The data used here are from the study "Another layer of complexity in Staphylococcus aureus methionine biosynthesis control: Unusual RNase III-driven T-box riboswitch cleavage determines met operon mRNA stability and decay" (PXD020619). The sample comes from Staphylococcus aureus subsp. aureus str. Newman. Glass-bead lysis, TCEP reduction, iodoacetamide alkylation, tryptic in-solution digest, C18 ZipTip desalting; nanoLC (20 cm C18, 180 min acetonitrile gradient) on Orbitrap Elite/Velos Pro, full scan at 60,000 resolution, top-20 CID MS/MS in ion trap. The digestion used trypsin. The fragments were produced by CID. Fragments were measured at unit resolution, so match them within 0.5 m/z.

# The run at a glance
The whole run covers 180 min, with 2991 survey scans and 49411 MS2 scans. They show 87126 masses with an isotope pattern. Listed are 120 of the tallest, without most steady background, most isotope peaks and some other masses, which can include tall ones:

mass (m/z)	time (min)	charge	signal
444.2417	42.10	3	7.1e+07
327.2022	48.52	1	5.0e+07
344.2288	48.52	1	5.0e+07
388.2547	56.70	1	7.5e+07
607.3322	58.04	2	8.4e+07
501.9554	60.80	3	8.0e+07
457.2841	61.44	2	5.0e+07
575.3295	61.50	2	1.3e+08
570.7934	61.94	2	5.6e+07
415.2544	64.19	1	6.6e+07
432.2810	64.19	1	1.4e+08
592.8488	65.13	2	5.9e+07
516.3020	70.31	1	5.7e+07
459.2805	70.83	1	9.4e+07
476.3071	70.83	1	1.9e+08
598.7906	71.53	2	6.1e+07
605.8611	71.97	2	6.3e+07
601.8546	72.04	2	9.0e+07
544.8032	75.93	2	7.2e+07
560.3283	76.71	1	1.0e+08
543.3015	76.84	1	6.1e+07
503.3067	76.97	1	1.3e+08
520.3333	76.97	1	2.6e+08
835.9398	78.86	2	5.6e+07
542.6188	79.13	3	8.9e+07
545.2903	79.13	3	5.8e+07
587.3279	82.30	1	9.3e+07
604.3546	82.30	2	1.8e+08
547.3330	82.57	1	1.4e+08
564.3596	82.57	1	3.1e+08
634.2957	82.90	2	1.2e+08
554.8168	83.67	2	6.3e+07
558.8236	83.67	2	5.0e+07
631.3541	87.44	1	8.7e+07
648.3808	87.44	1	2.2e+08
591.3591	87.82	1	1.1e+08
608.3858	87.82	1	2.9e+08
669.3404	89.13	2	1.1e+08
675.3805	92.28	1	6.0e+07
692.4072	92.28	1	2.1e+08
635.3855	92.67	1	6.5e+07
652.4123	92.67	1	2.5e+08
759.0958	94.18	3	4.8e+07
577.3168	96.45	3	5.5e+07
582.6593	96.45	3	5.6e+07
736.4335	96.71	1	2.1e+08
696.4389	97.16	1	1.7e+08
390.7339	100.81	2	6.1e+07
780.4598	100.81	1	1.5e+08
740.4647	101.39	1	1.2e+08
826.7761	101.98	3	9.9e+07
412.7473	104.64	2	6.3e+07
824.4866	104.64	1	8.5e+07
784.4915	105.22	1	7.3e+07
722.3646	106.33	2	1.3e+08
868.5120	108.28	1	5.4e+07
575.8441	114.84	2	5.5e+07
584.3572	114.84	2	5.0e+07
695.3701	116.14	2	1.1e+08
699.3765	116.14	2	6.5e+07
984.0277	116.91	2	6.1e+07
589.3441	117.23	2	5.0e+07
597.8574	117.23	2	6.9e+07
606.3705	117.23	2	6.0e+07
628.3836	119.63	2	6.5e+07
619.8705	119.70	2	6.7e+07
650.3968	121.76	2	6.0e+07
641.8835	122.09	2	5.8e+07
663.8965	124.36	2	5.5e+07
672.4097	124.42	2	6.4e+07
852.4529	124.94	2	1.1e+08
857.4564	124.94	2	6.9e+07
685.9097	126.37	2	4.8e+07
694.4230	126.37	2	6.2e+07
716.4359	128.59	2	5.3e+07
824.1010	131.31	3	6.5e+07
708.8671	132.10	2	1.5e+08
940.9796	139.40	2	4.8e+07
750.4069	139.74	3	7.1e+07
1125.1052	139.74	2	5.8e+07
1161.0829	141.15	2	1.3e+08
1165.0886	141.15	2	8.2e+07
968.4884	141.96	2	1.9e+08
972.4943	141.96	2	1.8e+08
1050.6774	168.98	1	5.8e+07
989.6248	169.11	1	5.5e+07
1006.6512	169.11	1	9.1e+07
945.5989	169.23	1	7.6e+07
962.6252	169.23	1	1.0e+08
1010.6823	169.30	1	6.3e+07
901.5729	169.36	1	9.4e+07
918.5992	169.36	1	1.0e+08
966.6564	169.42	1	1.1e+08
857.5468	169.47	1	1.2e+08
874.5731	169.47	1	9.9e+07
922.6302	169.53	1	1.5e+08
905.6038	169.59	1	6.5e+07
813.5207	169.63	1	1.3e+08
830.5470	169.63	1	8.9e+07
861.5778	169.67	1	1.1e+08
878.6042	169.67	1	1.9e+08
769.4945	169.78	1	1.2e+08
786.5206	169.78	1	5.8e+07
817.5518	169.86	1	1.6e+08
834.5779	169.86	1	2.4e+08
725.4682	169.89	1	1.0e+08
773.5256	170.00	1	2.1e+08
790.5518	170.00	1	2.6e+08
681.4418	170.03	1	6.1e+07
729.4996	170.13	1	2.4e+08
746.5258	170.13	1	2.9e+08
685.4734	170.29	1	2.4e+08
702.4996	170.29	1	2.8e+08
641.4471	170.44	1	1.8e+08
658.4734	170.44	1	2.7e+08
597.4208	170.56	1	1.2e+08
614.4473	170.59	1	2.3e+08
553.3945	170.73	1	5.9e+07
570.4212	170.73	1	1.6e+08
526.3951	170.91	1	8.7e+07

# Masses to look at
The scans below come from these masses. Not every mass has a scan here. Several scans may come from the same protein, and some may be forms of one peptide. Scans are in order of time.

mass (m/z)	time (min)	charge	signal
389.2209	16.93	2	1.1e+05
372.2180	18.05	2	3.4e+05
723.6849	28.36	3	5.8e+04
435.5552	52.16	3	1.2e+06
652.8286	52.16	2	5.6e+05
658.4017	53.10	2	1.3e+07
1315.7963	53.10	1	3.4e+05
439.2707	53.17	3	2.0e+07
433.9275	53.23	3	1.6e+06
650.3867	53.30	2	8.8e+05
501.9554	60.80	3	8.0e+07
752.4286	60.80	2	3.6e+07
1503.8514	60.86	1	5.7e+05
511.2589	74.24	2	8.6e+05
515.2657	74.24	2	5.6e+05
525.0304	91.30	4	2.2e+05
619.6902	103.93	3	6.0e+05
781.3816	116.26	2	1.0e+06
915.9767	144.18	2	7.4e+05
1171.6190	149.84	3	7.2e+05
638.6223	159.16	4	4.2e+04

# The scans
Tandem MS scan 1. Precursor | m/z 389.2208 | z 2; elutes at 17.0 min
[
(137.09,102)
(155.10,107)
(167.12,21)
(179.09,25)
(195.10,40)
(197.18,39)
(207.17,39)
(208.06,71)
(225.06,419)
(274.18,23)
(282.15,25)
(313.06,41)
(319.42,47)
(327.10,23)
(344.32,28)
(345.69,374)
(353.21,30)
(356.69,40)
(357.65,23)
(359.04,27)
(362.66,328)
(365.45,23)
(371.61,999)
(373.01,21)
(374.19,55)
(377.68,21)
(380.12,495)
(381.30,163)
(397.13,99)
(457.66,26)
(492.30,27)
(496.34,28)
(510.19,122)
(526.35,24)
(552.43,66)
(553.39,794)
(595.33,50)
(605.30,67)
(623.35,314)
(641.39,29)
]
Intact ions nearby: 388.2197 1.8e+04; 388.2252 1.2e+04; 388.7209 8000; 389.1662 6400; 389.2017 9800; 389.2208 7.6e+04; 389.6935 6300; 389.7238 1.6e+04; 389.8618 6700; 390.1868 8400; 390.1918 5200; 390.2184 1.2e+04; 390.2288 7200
Candidate sequences:
  SHGDLIK[Label:13C(6)15N(2)]: 99%
Source protein: 5-methyltetrahydropteroyltriglutamate--homocysteine methyltransferase (metE, A6QE38)
Annotated peaks: [(137.09, "y1-H2O+"), (155.10, "y1+"), (197.18, "a2+"), (207.17, "b2-H2O+"), (225.06, "b2+"), (282.15, "b3+"), (345.69, "y6++"), (380.12, "parent-H2O++"), (381.30, "y3+"), (397.13, "b4+"), (492.30, "b5-H2O+"), (496.34, "y4+"), (510.19, "b5+"), (553.39, "y5+"), (595.33, "a6+"), (605.30, "b6-H2O+"), (623.35, "b6+")]

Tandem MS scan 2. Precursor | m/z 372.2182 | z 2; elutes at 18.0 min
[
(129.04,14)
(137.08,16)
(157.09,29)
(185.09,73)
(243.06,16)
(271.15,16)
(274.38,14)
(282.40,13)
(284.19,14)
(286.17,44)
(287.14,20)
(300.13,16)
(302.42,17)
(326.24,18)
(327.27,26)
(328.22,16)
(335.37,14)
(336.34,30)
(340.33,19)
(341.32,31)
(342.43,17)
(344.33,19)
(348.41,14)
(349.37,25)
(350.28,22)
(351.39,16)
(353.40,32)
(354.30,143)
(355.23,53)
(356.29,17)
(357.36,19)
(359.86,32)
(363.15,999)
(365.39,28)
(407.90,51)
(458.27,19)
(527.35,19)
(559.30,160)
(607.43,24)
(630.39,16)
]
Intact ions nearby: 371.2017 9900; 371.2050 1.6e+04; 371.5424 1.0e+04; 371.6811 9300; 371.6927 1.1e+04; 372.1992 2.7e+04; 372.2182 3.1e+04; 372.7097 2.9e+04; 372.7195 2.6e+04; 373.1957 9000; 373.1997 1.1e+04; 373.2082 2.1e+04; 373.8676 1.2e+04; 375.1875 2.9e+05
Candidate sequences:
  LATSSVR[Label:13C(6)15N(4)]: 98%
Source protein: 5-methyltetrahydropteroyltriglutamate--homocysteine methyltransferase (metE, A6QE38)
Annotated peaks: [(157.09, "a2+"), (286.17, "b3+"), (354.30, "y3-NH3+"), (363.15, "parent-H2O++"), (559.30, "y5+ or b6+")]

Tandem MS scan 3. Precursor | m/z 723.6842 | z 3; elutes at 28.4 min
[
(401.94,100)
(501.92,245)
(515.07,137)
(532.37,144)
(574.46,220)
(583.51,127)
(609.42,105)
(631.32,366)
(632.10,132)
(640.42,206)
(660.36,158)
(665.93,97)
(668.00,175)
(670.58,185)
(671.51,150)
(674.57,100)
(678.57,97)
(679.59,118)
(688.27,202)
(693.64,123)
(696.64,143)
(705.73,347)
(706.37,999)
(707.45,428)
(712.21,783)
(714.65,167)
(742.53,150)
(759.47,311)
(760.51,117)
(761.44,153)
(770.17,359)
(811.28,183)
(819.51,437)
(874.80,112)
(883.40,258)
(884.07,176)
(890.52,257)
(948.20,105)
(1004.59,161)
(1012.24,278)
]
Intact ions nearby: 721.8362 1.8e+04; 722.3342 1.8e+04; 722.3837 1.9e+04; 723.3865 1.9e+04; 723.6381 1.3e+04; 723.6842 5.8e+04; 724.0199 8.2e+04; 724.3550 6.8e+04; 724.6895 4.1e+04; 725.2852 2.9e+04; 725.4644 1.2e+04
Candidate sequences:
  KYQHTTAATYNMQVQQEK: 99%
Source protein: Oligopeptidase F (pepF, A0A0H3KGB8)
Annotated peaks: [(501.92, "b9++"), (532.37, "y4+"), (574.46, "b10-H2O++"), (583.51, "b10++"), (631.32, "y5+"), (640.42, "b11++ or b5-H2O+"), (670.58, "y11++"), (705.73, "y12++ or b12++"), (759.47, "y6+ or b6+"), (770.17, "b13++"), (819.51, "b14++"), (890.52, "y7+"), (1004.59, "y8+"), (1012.24, "b17++ or y17-H2O++")]

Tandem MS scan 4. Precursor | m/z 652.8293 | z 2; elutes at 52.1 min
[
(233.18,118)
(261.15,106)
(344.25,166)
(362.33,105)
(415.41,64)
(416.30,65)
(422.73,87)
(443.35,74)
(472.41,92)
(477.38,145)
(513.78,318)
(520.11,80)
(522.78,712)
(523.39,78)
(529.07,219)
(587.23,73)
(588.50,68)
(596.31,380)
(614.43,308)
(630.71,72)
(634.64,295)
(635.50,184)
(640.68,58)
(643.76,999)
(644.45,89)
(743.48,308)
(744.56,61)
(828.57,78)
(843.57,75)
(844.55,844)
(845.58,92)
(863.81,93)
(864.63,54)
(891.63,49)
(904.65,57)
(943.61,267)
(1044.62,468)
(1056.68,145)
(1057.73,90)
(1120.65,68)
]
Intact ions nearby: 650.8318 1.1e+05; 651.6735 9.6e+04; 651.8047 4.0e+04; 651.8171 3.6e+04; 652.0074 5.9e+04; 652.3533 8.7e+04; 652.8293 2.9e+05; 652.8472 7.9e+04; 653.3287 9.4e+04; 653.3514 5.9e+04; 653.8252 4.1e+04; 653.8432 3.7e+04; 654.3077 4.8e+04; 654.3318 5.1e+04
Candidate sequences:
  LFTVTEHYER[Label:13C(6)15N(4)]: 99%
Source protein: D-alanine aminotransferase (dat, P63511)
Annotated peaks: [(233.18, "a2+"), (261.15, "b2+"), (344.25, "b3-H2O+"), (362.33, "b3+"), (422.73, "y6++"), (443.35, "b4-H2O+"), (472.41, "y7++"), (477.38, "y3+"), (522.78, "y8++"), (596.31, "y9++"), (614.43, "y4+"), (643.76, "parent-H2O++"), (743.48, "y5+"), (744.56, "y5+ isotope"), (828.57, "b7+"), (844.55, "y6+"), (845.58, "y6+ isotope"), (943.61, "y7+"), (1044.62, "y8+"), (1120.65, "b9+")]

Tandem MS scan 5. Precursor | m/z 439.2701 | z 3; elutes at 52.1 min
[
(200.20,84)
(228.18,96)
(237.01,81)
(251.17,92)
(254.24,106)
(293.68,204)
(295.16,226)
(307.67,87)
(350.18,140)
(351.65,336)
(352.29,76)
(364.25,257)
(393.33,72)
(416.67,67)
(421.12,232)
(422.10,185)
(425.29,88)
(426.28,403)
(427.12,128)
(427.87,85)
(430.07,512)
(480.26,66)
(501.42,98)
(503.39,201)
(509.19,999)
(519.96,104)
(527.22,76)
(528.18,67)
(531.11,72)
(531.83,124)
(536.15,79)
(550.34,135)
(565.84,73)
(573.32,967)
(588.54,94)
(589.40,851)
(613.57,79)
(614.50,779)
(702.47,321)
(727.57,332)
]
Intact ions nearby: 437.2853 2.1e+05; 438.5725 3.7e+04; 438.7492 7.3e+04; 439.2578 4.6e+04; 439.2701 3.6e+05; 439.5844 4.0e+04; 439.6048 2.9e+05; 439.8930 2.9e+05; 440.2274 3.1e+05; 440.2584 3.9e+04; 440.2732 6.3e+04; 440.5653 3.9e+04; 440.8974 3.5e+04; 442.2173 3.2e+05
Candidate sequences:
  AVK[Label:13C(6)15N(2)]PPIIYGDVK[Label:13C(6)15N(2)]: 99%
Source protein: 5-methyltetrahydropteroyltriglutamate--homocysteine methyltransferase (metE, A6QE38)
Annotated peaks: [(251.17, "b5++"), (254.24, "y2+"), (307.67, "b6++"), (351.65, "y6++"), (364.25, "b7++"), (426.28, "y4+"), (427.12, "y4+ isotope"), (501.42, "b5+"), (531.83, "b10++"), (573.32, "y10++"), (589.40, "y5+"), (614.50, "b6+"), (702.47, "y6+"), (727.57, "b7+")]

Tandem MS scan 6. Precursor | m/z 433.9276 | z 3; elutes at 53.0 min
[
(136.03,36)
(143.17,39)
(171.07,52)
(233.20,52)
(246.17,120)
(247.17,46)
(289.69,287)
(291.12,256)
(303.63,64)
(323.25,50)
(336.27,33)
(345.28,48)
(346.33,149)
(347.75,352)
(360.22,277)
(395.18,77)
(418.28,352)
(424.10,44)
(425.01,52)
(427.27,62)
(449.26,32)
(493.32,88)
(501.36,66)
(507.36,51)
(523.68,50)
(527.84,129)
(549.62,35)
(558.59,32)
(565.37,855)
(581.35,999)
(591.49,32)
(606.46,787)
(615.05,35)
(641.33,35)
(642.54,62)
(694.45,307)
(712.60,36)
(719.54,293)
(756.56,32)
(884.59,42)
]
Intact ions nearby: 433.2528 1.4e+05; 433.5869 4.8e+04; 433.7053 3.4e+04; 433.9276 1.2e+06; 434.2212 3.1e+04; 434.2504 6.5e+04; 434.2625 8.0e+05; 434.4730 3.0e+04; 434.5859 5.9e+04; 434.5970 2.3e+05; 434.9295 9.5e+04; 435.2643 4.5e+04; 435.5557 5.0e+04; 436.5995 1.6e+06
Candidate sequences:
  AVKPPIIYGDVK: 99%
Source protein: 5-methyltetrahydropteroyltriglutamate--homocysteine methyltransferase (metE, A6QE38)
Annotated peaks: [(136.03, "immonium Y"), (143.17, "a2+"), (171.07, "b2+"), (246.17, "y2+"), (291.12, "y5++"), (347.75, "y6++"), (360.22, "b7++"), (418.28, "y4+"), (493.32, "b5+"), (501.36, "y9++"), (527.84, "b10++"), (565.37, "y10++"), (581.35, "y5+"), (606.46, "b6+"), (615.05, "y11++"), (694.45, "y6+"), (719.54, "b7+")]

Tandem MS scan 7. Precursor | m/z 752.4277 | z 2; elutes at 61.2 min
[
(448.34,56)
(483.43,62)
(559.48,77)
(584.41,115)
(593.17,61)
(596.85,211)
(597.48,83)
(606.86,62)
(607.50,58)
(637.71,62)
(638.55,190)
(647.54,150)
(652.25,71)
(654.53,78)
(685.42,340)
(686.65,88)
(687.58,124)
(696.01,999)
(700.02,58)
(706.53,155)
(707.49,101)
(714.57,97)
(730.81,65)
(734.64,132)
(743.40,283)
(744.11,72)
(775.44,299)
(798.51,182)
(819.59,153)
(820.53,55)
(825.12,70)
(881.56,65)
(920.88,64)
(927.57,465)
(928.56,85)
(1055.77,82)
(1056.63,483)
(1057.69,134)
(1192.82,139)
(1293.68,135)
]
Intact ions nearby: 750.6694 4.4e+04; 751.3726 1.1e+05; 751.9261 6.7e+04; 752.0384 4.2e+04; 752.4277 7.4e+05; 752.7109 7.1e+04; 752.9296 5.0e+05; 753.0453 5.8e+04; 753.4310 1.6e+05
Candidate sequences:
  IPTK[Label:13C(6)15N(2)]EEITTAINR[Label:13C(6)15N(4)]: 99%
Source protein: 5-methyltetrahydropteroyltriglutamate--homocysteine methyltransferase (metE, A6QE38)
Annotated peaks: [(448.34, "b4+"), (483.43, "y4+"), (559.48, "b5-H2O+"), (584.41, "y5+"), (596.85, "y10++"), (638.55, "y11-H2O++"), (647.54, "y11++"), (685.42, "y6+"), (696.01, "y12++"), (706.53, "b6+"), (743.40, "parent-H2O++"), (798.51, "y7+"), (819.59, "b7+"), (820.53, "b7+ isotope"), (927.57, "y8+"), (928.56, "y8+ isotope"), (1056.63, "y9+"), (1057.69, "y9+ isotope"), (1192.82, "y10+"), (1293.68, "y11+")]

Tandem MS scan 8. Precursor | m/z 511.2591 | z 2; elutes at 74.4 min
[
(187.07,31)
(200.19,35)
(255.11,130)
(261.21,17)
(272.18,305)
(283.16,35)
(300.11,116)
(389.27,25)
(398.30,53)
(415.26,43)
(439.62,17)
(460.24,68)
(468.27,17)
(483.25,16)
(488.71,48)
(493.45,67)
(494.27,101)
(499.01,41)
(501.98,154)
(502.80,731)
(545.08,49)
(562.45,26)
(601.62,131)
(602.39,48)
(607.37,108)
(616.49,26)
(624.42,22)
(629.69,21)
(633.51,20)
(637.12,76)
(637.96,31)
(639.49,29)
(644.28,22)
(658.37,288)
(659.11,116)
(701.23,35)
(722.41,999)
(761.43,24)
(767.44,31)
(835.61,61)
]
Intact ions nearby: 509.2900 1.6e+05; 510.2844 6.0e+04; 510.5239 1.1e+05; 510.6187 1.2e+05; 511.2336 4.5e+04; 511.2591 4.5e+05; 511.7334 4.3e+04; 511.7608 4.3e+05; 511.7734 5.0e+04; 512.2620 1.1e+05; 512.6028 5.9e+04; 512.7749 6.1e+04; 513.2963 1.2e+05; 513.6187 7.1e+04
Candidate sequences:
  WIDFAQNK: 99%
Source protein: Oligopeptidase F (pepF, A0A0H3KGB8)
Annotated peaks: [(261.21, "y2+"), (272.18, "a2+"), (283.16, "b2-NH3+"), (300.11, "b2+"), (389.27, "y3+"), (415.26, "b3+"), (460.24, "y4+"), (501.98, "parent-H2O++"), (562.45, "b4+"), (607.37, "y5+"), (722.41, "y6+"), (761.43, "b6+"), (835.61, "y7+")]

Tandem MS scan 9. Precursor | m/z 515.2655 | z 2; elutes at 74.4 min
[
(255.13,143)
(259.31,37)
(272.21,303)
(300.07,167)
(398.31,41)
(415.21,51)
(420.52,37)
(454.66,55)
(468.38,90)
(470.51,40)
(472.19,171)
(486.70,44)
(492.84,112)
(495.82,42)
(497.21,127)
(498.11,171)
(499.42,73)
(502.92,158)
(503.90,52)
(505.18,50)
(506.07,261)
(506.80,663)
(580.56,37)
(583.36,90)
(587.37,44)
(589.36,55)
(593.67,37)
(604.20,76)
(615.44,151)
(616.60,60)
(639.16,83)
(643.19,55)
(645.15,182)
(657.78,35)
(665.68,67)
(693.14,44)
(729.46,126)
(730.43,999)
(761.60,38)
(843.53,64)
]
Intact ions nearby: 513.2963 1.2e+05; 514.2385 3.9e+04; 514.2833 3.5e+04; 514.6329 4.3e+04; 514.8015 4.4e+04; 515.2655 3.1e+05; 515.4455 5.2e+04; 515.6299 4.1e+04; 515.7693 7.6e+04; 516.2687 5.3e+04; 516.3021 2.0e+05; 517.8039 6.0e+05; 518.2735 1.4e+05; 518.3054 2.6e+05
Against scan 8, this peptide measures about 8.01 Da heavier. Recurring here: that scan's b3+. Shifted by that mass: scan 8's y4+ to 468.38, y5+ to 615.44, y6+ to 730.43, y7+ to 843.53.
Candidate sequences:
  WIDFAQNK[Label:13C(6)15N(2)]: 99%
Source protein: Oligopeptidase F (pepF, A0A0H3KGB8)
Annotated peaks: [(272.21, "a2+"), (415.21, "b3+"), (468.38, "y4+"), (615.44, "y5+"), (616.60, "y5+ isotope"), (730.43, "y6+"), (843.53, "y7+")]

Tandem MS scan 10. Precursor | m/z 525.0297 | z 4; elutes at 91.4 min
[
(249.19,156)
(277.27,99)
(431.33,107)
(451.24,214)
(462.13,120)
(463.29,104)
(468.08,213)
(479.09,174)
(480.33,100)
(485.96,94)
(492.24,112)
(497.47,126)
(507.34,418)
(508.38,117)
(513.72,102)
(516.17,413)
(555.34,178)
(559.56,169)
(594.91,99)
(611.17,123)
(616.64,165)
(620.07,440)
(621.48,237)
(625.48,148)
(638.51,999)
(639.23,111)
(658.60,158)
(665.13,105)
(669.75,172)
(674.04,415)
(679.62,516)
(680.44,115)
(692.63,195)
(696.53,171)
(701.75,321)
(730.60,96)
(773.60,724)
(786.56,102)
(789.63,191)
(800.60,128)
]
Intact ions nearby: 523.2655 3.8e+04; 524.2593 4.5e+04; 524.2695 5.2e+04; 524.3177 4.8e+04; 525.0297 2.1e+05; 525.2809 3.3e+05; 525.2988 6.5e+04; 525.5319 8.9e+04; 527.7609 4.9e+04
Candidate sequences: unknown

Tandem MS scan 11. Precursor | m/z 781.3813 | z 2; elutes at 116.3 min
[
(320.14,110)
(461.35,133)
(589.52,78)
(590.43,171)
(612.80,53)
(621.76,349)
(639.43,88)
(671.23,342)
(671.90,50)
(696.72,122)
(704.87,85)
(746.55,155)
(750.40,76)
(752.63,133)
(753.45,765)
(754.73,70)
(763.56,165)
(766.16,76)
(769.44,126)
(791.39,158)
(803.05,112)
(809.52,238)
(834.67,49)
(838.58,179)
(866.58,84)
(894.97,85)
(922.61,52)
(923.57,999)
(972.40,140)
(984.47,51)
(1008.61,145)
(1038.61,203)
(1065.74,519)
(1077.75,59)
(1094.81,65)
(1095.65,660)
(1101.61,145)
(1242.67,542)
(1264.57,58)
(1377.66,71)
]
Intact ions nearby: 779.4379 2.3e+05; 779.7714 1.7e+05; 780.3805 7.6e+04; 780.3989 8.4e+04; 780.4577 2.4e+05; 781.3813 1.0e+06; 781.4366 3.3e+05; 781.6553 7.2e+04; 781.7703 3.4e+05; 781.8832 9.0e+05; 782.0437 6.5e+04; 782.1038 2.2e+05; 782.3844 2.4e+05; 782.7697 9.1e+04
Candidate sequences:
  GYVFGDGIYEYIR[Label:13C(6)15N(4)]: 99%
Source protein: D-alanine aminotransferase (dat, P63511)
Annotated peaks: [(320.14, "b3+"), (461.35, "y3+"), (590.43, "y4+"), (612.80, "y10-H2O++"), (621.76, "y10++"), (639.43, "b6+"), (671.23, "y11++"), (753.45, "y5+"), (791.39, "b8-H2O+"), (809.52, "b8+"), (866.58, "y6+"), (923.57, "y7+"), (972.40, "b9+"), (1038.61, "y8+"), (1077.75, "y9-H2O+"), (1095.65, "y9+"), (1101.61, "b10+"), (1242.67, "y10+"), (1264.57, "b11+"), (1377.66, "b12+")]

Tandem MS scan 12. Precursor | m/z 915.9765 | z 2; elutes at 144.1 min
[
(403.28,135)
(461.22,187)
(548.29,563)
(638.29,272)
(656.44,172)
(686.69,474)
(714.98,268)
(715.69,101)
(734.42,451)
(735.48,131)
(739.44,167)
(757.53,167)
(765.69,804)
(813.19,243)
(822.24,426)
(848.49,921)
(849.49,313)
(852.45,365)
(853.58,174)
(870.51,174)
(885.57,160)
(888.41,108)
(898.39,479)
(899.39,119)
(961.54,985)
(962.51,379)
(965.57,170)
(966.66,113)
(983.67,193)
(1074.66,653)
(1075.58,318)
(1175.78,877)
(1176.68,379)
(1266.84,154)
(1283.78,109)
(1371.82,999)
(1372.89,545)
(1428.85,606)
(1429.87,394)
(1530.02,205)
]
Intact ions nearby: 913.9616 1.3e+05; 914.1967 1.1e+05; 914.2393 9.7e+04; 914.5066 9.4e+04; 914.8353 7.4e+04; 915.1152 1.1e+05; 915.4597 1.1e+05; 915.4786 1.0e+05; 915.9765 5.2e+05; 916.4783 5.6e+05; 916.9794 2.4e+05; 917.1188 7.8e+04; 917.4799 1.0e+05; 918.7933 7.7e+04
Candidate sequences:
  GMLTGPVTILNWSFER[Label:13C(6)15N(4)]: 99%
Source protein: 5-methyltetrahydropteroyltriglutamate--homocysteine methyltransferase (metE, A6QE38)
Annotated peaks: [(403.28, "b4+"), (461.22, "y3+"), (548.29, "y4+"), (638.29, "b7-H2O+ or y10++"), (656.44, "b7+"), (686.69, "y11++"), (714.98, "y12++"), (734.42, "y5+"), (735.48, "y5+ isotope"), (739.44, "b8-H2O+"), (757.53, "b8+"), (765.69, "y13++"), (813.19, "y14-H2O++"), (822.24, "y14++"), (848.49, "y6+"), (849.49, "y6+ isotope"), (870.51, "b9+"), (961.54, "y7+"), (962.51, "y7+ isotope"), (965.57, "b10-H2O+"), (966.66, "b10-H2O+ isotope"), (983.67, "b10+"), (1074.66, "y8+"), (1075.58, "y8+ isotope"), (1175.78, "y9+"), (1176.68, "y9+ isotope"), (1266.84, "b12-NH3+"), (1283.78, "b12+"), (1371.82, "y11+"), (1372.89, "y11+ isotope"), (1428.85, "y12+"), (1429.87, "y12+ isotope"), (1530.02, "y13+")]

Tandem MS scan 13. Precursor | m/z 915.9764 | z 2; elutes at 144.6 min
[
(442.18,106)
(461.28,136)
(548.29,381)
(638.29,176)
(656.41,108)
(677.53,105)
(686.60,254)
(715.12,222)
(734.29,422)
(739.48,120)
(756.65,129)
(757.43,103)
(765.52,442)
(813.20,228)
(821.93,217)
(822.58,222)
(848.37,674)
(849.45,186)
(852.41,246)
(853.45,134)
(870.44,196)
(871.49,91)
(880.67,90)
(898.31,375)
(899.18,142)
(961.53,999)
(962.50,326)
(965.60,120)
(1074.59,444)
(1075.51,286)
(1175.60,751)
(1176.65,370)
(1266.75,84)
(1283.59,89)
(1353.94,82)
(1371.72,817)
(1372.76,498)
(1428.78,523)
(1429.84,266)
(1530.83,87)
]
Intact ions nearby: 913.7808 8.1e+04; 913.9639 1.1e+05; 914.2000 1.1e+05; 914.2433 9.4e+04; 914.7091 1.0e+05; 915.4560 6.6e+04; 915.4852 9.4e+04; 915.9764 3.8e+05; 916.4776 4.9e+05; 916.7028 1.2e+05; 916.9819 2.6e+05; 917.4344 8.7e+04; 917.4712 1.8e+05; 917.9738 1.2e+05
Same precursor as scan 12 and at about the same time. Recurring here: scan 12's y8+, y9+, y11+, y11++, y12+, y12++, y13++ and y14++.
Candidate sequences:
  GMLTGPVTILNWSFER[Label:13C(6)15N(4)]: 99%
Source protein: 5-methyltetrahydropteroyltriglutamate--homocysteine methyltransferase (metE, A6QE38)
Annotated peaks: [(442.18, "b5-H2O+"), (461.28, "y3+"), (548.29, "y4+"), (638.29, "b7-H2O+"), (656.41, "b7+"), (677.53, "y11-H2O++"), (686.60, "y11++"), (715.12, "y12++"), (734.29, "y5+"), (757.43, "b8+"), (765.52, "y13++"), (821.93, "y14++"), (848.37, "y6+"), (849.45, "y6+ isotope"), (852.41, "b9-H2O+"), (853.45, "b9-H2O+ isotope"), (870.44, "b9+"), (871.49, "b9+ isotope"), (961.53, "y7+"), (962.50, "y7+ isotope"), (965.60, "b10-H2O+"), (1074.59, "y8+"), (1075.51, "y8+ isotope"), (1175.60, "y9+"), (1176.65, "y9+ isotope"), (1283.59, "b12+"), (1371.72, "y11+"), (1372.76, "y11+ isotope"), (1428.78, "y12+"), (1429.84, "y12+ isotope")]

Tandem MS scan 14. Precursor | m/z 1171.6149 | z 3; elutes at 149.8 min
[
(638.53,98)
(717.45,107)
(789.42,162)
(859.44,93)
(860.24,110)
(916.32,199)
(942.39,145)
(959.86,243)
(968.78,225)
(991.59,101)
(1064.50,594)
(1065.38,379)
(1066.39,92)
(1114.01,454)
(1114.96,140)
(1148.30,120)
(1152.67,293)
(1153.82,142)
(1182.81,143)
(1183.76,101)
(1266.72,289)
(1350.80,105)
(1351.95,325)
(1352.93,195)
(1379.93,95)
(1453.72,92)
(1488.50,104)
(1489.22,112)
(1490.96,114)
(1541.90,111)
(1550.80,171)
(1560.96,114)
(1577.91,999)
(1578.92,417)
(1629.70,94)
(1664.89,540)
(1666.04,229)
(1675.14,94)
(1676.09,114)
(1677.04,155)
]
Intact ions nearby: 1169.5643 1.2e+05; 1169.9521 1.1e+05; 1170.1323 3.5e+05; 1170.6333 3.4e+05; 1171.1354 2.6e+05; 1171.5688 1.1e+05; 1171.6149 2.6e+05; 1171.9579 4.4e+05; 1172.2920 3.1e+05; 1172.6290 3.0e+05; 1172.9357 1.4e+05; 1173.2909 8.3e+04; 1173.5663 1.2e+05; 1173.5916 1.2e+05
Candidate sequences:
  QK[Label:13C(6)15N(2)]PFQLSASVEQVLATLSPTLNSPYDLYGTTK[Label:13C(6)15N(2)]: 90%
Source protein: Oligopeptidase F (pepF, A0A0H3KGB8)
Annotated peaks: [(789.42, "y14++"), (916.32, "b17-H2O++"), (959.86, "b18-H2O++"), (968.78, "b18++"), (1152.67, "y10+"), (1153.82, "y10+ isotope"), (1266.72, "y11+"), (1351.95, "b12+"), (1352.93, "b12+ isotope"), (1379.93, "y12+"), (1550.80, "b28++"), (1560.96, "y14-NH3+"), (1577.91, "y14+"), (1629.70, "b30++"), (1664.89, "y15+"), (1666.04, "y15+ isotope")]

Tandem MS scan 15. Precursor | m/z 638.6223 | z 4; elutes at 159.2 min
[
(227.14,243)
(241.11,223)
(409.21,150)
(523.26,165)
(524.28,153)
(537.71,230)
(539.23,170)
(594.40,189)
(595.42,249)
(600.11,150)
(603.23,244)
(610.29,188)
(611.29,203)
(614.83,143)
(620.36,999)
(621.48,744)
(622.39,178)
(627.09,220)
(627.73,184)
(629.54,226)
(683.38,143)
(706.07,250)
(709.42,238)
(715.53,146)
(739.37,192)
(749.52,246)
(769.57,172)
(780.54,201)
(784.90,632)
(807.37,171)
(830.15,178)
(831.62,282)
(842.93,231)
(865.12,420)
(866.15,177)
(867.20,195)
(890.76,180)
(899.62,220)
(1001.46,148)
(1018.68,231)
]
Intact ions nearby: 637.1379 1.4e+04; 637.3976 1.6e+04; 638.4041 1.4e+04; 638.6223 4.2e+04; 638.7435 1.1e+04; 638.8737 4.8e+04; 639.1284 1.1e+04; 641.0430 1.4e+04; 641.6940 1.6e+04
Candidate sequences:
  K[Label:13C(6)15N(2)]VVQDQIALAINEEVLALEAAGIK[Label:13C(6)15N(2)]: 85%
  something unlisted: 15%
Source protein: 5-methyltetrahydropteroyltriglutamate--homocysteine methyltransferase (metE, A6QE38)
Annotated peaks: [(594.40, "b11++"), (709.42, "y7+"), (739.37, "y14++"), (780.54, "y8+ or b14++"), (830.15, "b15++"), (831.62, "y16++"), (867.20, "y17++")]

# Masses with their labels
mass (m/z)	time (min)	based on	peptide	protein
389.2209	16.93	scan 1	SHGDLIK[Label:13C(6)15N(2)]	metE
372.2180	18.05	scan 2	LATSSVR[Label:13C(6)15N(4)]	metE
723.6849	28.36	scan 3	KYQHTTAATYNMQVQQEK	pepF
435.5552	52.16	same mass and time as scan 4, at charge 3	LFTVTEHYER[Label:13C(6)15N(4)]	dat
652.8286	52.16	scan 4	LFTVTEHYER[Label:13C(6)15N(4)]	dat
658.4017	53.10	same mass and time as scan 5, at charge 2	AVK[Label:13C(6)15N(2)]PPIIYGDVK[Label:13C(6)15N(2)]	metE
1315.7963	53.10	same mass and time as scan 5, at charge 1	AVK[Label:13C(6)15N(2)]PPIIYGDVK[Label:13C(6)15N(2)]	metE
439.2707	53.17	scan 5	AVK[Label:13C(6)15N(2)]PPIIYGDVK[Label:13C(6)15N(2)]	metE
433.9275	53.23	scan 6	AVKPPIIYGDVK	metE
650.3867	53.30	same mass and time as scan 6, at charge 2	AVKPPIIYGDVK	metE
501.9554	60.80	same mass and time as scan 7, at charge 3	IPTK[Label:13C(6)15N(2)]EEITTAINR[Label:13C(6)15N(4)]	metE
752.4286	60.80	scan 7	IPTK[Label:13C(6)15N(2)]EEITTAINR[Label:13C(6)15N(4)]	metE
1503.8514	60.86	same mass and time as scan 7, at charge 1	IPTK[Label:13C(6)15N(2)]EEITTAINR[Label:13C(6)15N(4)]	metE
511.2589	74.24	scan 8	WIDFAQNK	pepF
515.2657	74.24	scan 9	WIDFAQNK[Label:13C(6)15N(2)]	pepF
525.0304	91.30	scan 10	unknown	-
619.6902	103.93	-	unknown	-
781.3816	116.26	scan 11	GYVFGDGIYEYIR[Label:13C(6)15N(4)]	dat
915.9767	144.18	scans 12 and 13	GMLTGPVTILNWSFER[Label:13C(6)15N(4)]	metE
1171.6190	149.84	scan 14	QK[Label:13C(6)15N(2)]PFQLSASVEQVLATLSPTLNSPYDLYGTTK[Label:13C(6)15N(2)]	pepF
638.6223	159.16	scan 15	K[Label:13C(6)15N(2)]VVQDQIALAINEEVLALEAAGIK[Label:13C(6)15N(2)]	metE

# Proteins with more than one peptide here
- Scans 1, 2, 5, 6, 7, 12, 13 and 15: 6 peptides of 5-methyltetrahydropteroyltriglutamate--homocysteine methyltransferase (metE, A6QE38). These scans cover residues 505-516, 539-554, 560-583, 616-622, 658-664 and 687-699 of its 742 residues.
- Scans 3, 8, 9 and 14: 3 peptides of Oligopeptidase F (pepF, A0A0H3KGB8). These scans cover residues 143-174, 223-240 and 346-353 of its 604 residues.
- Scans 4 and 11: 2 peptides of D-alanine aminotransferase (dat, P63511). These scans cover residues 24-36 and 42-51 of its 282 residues.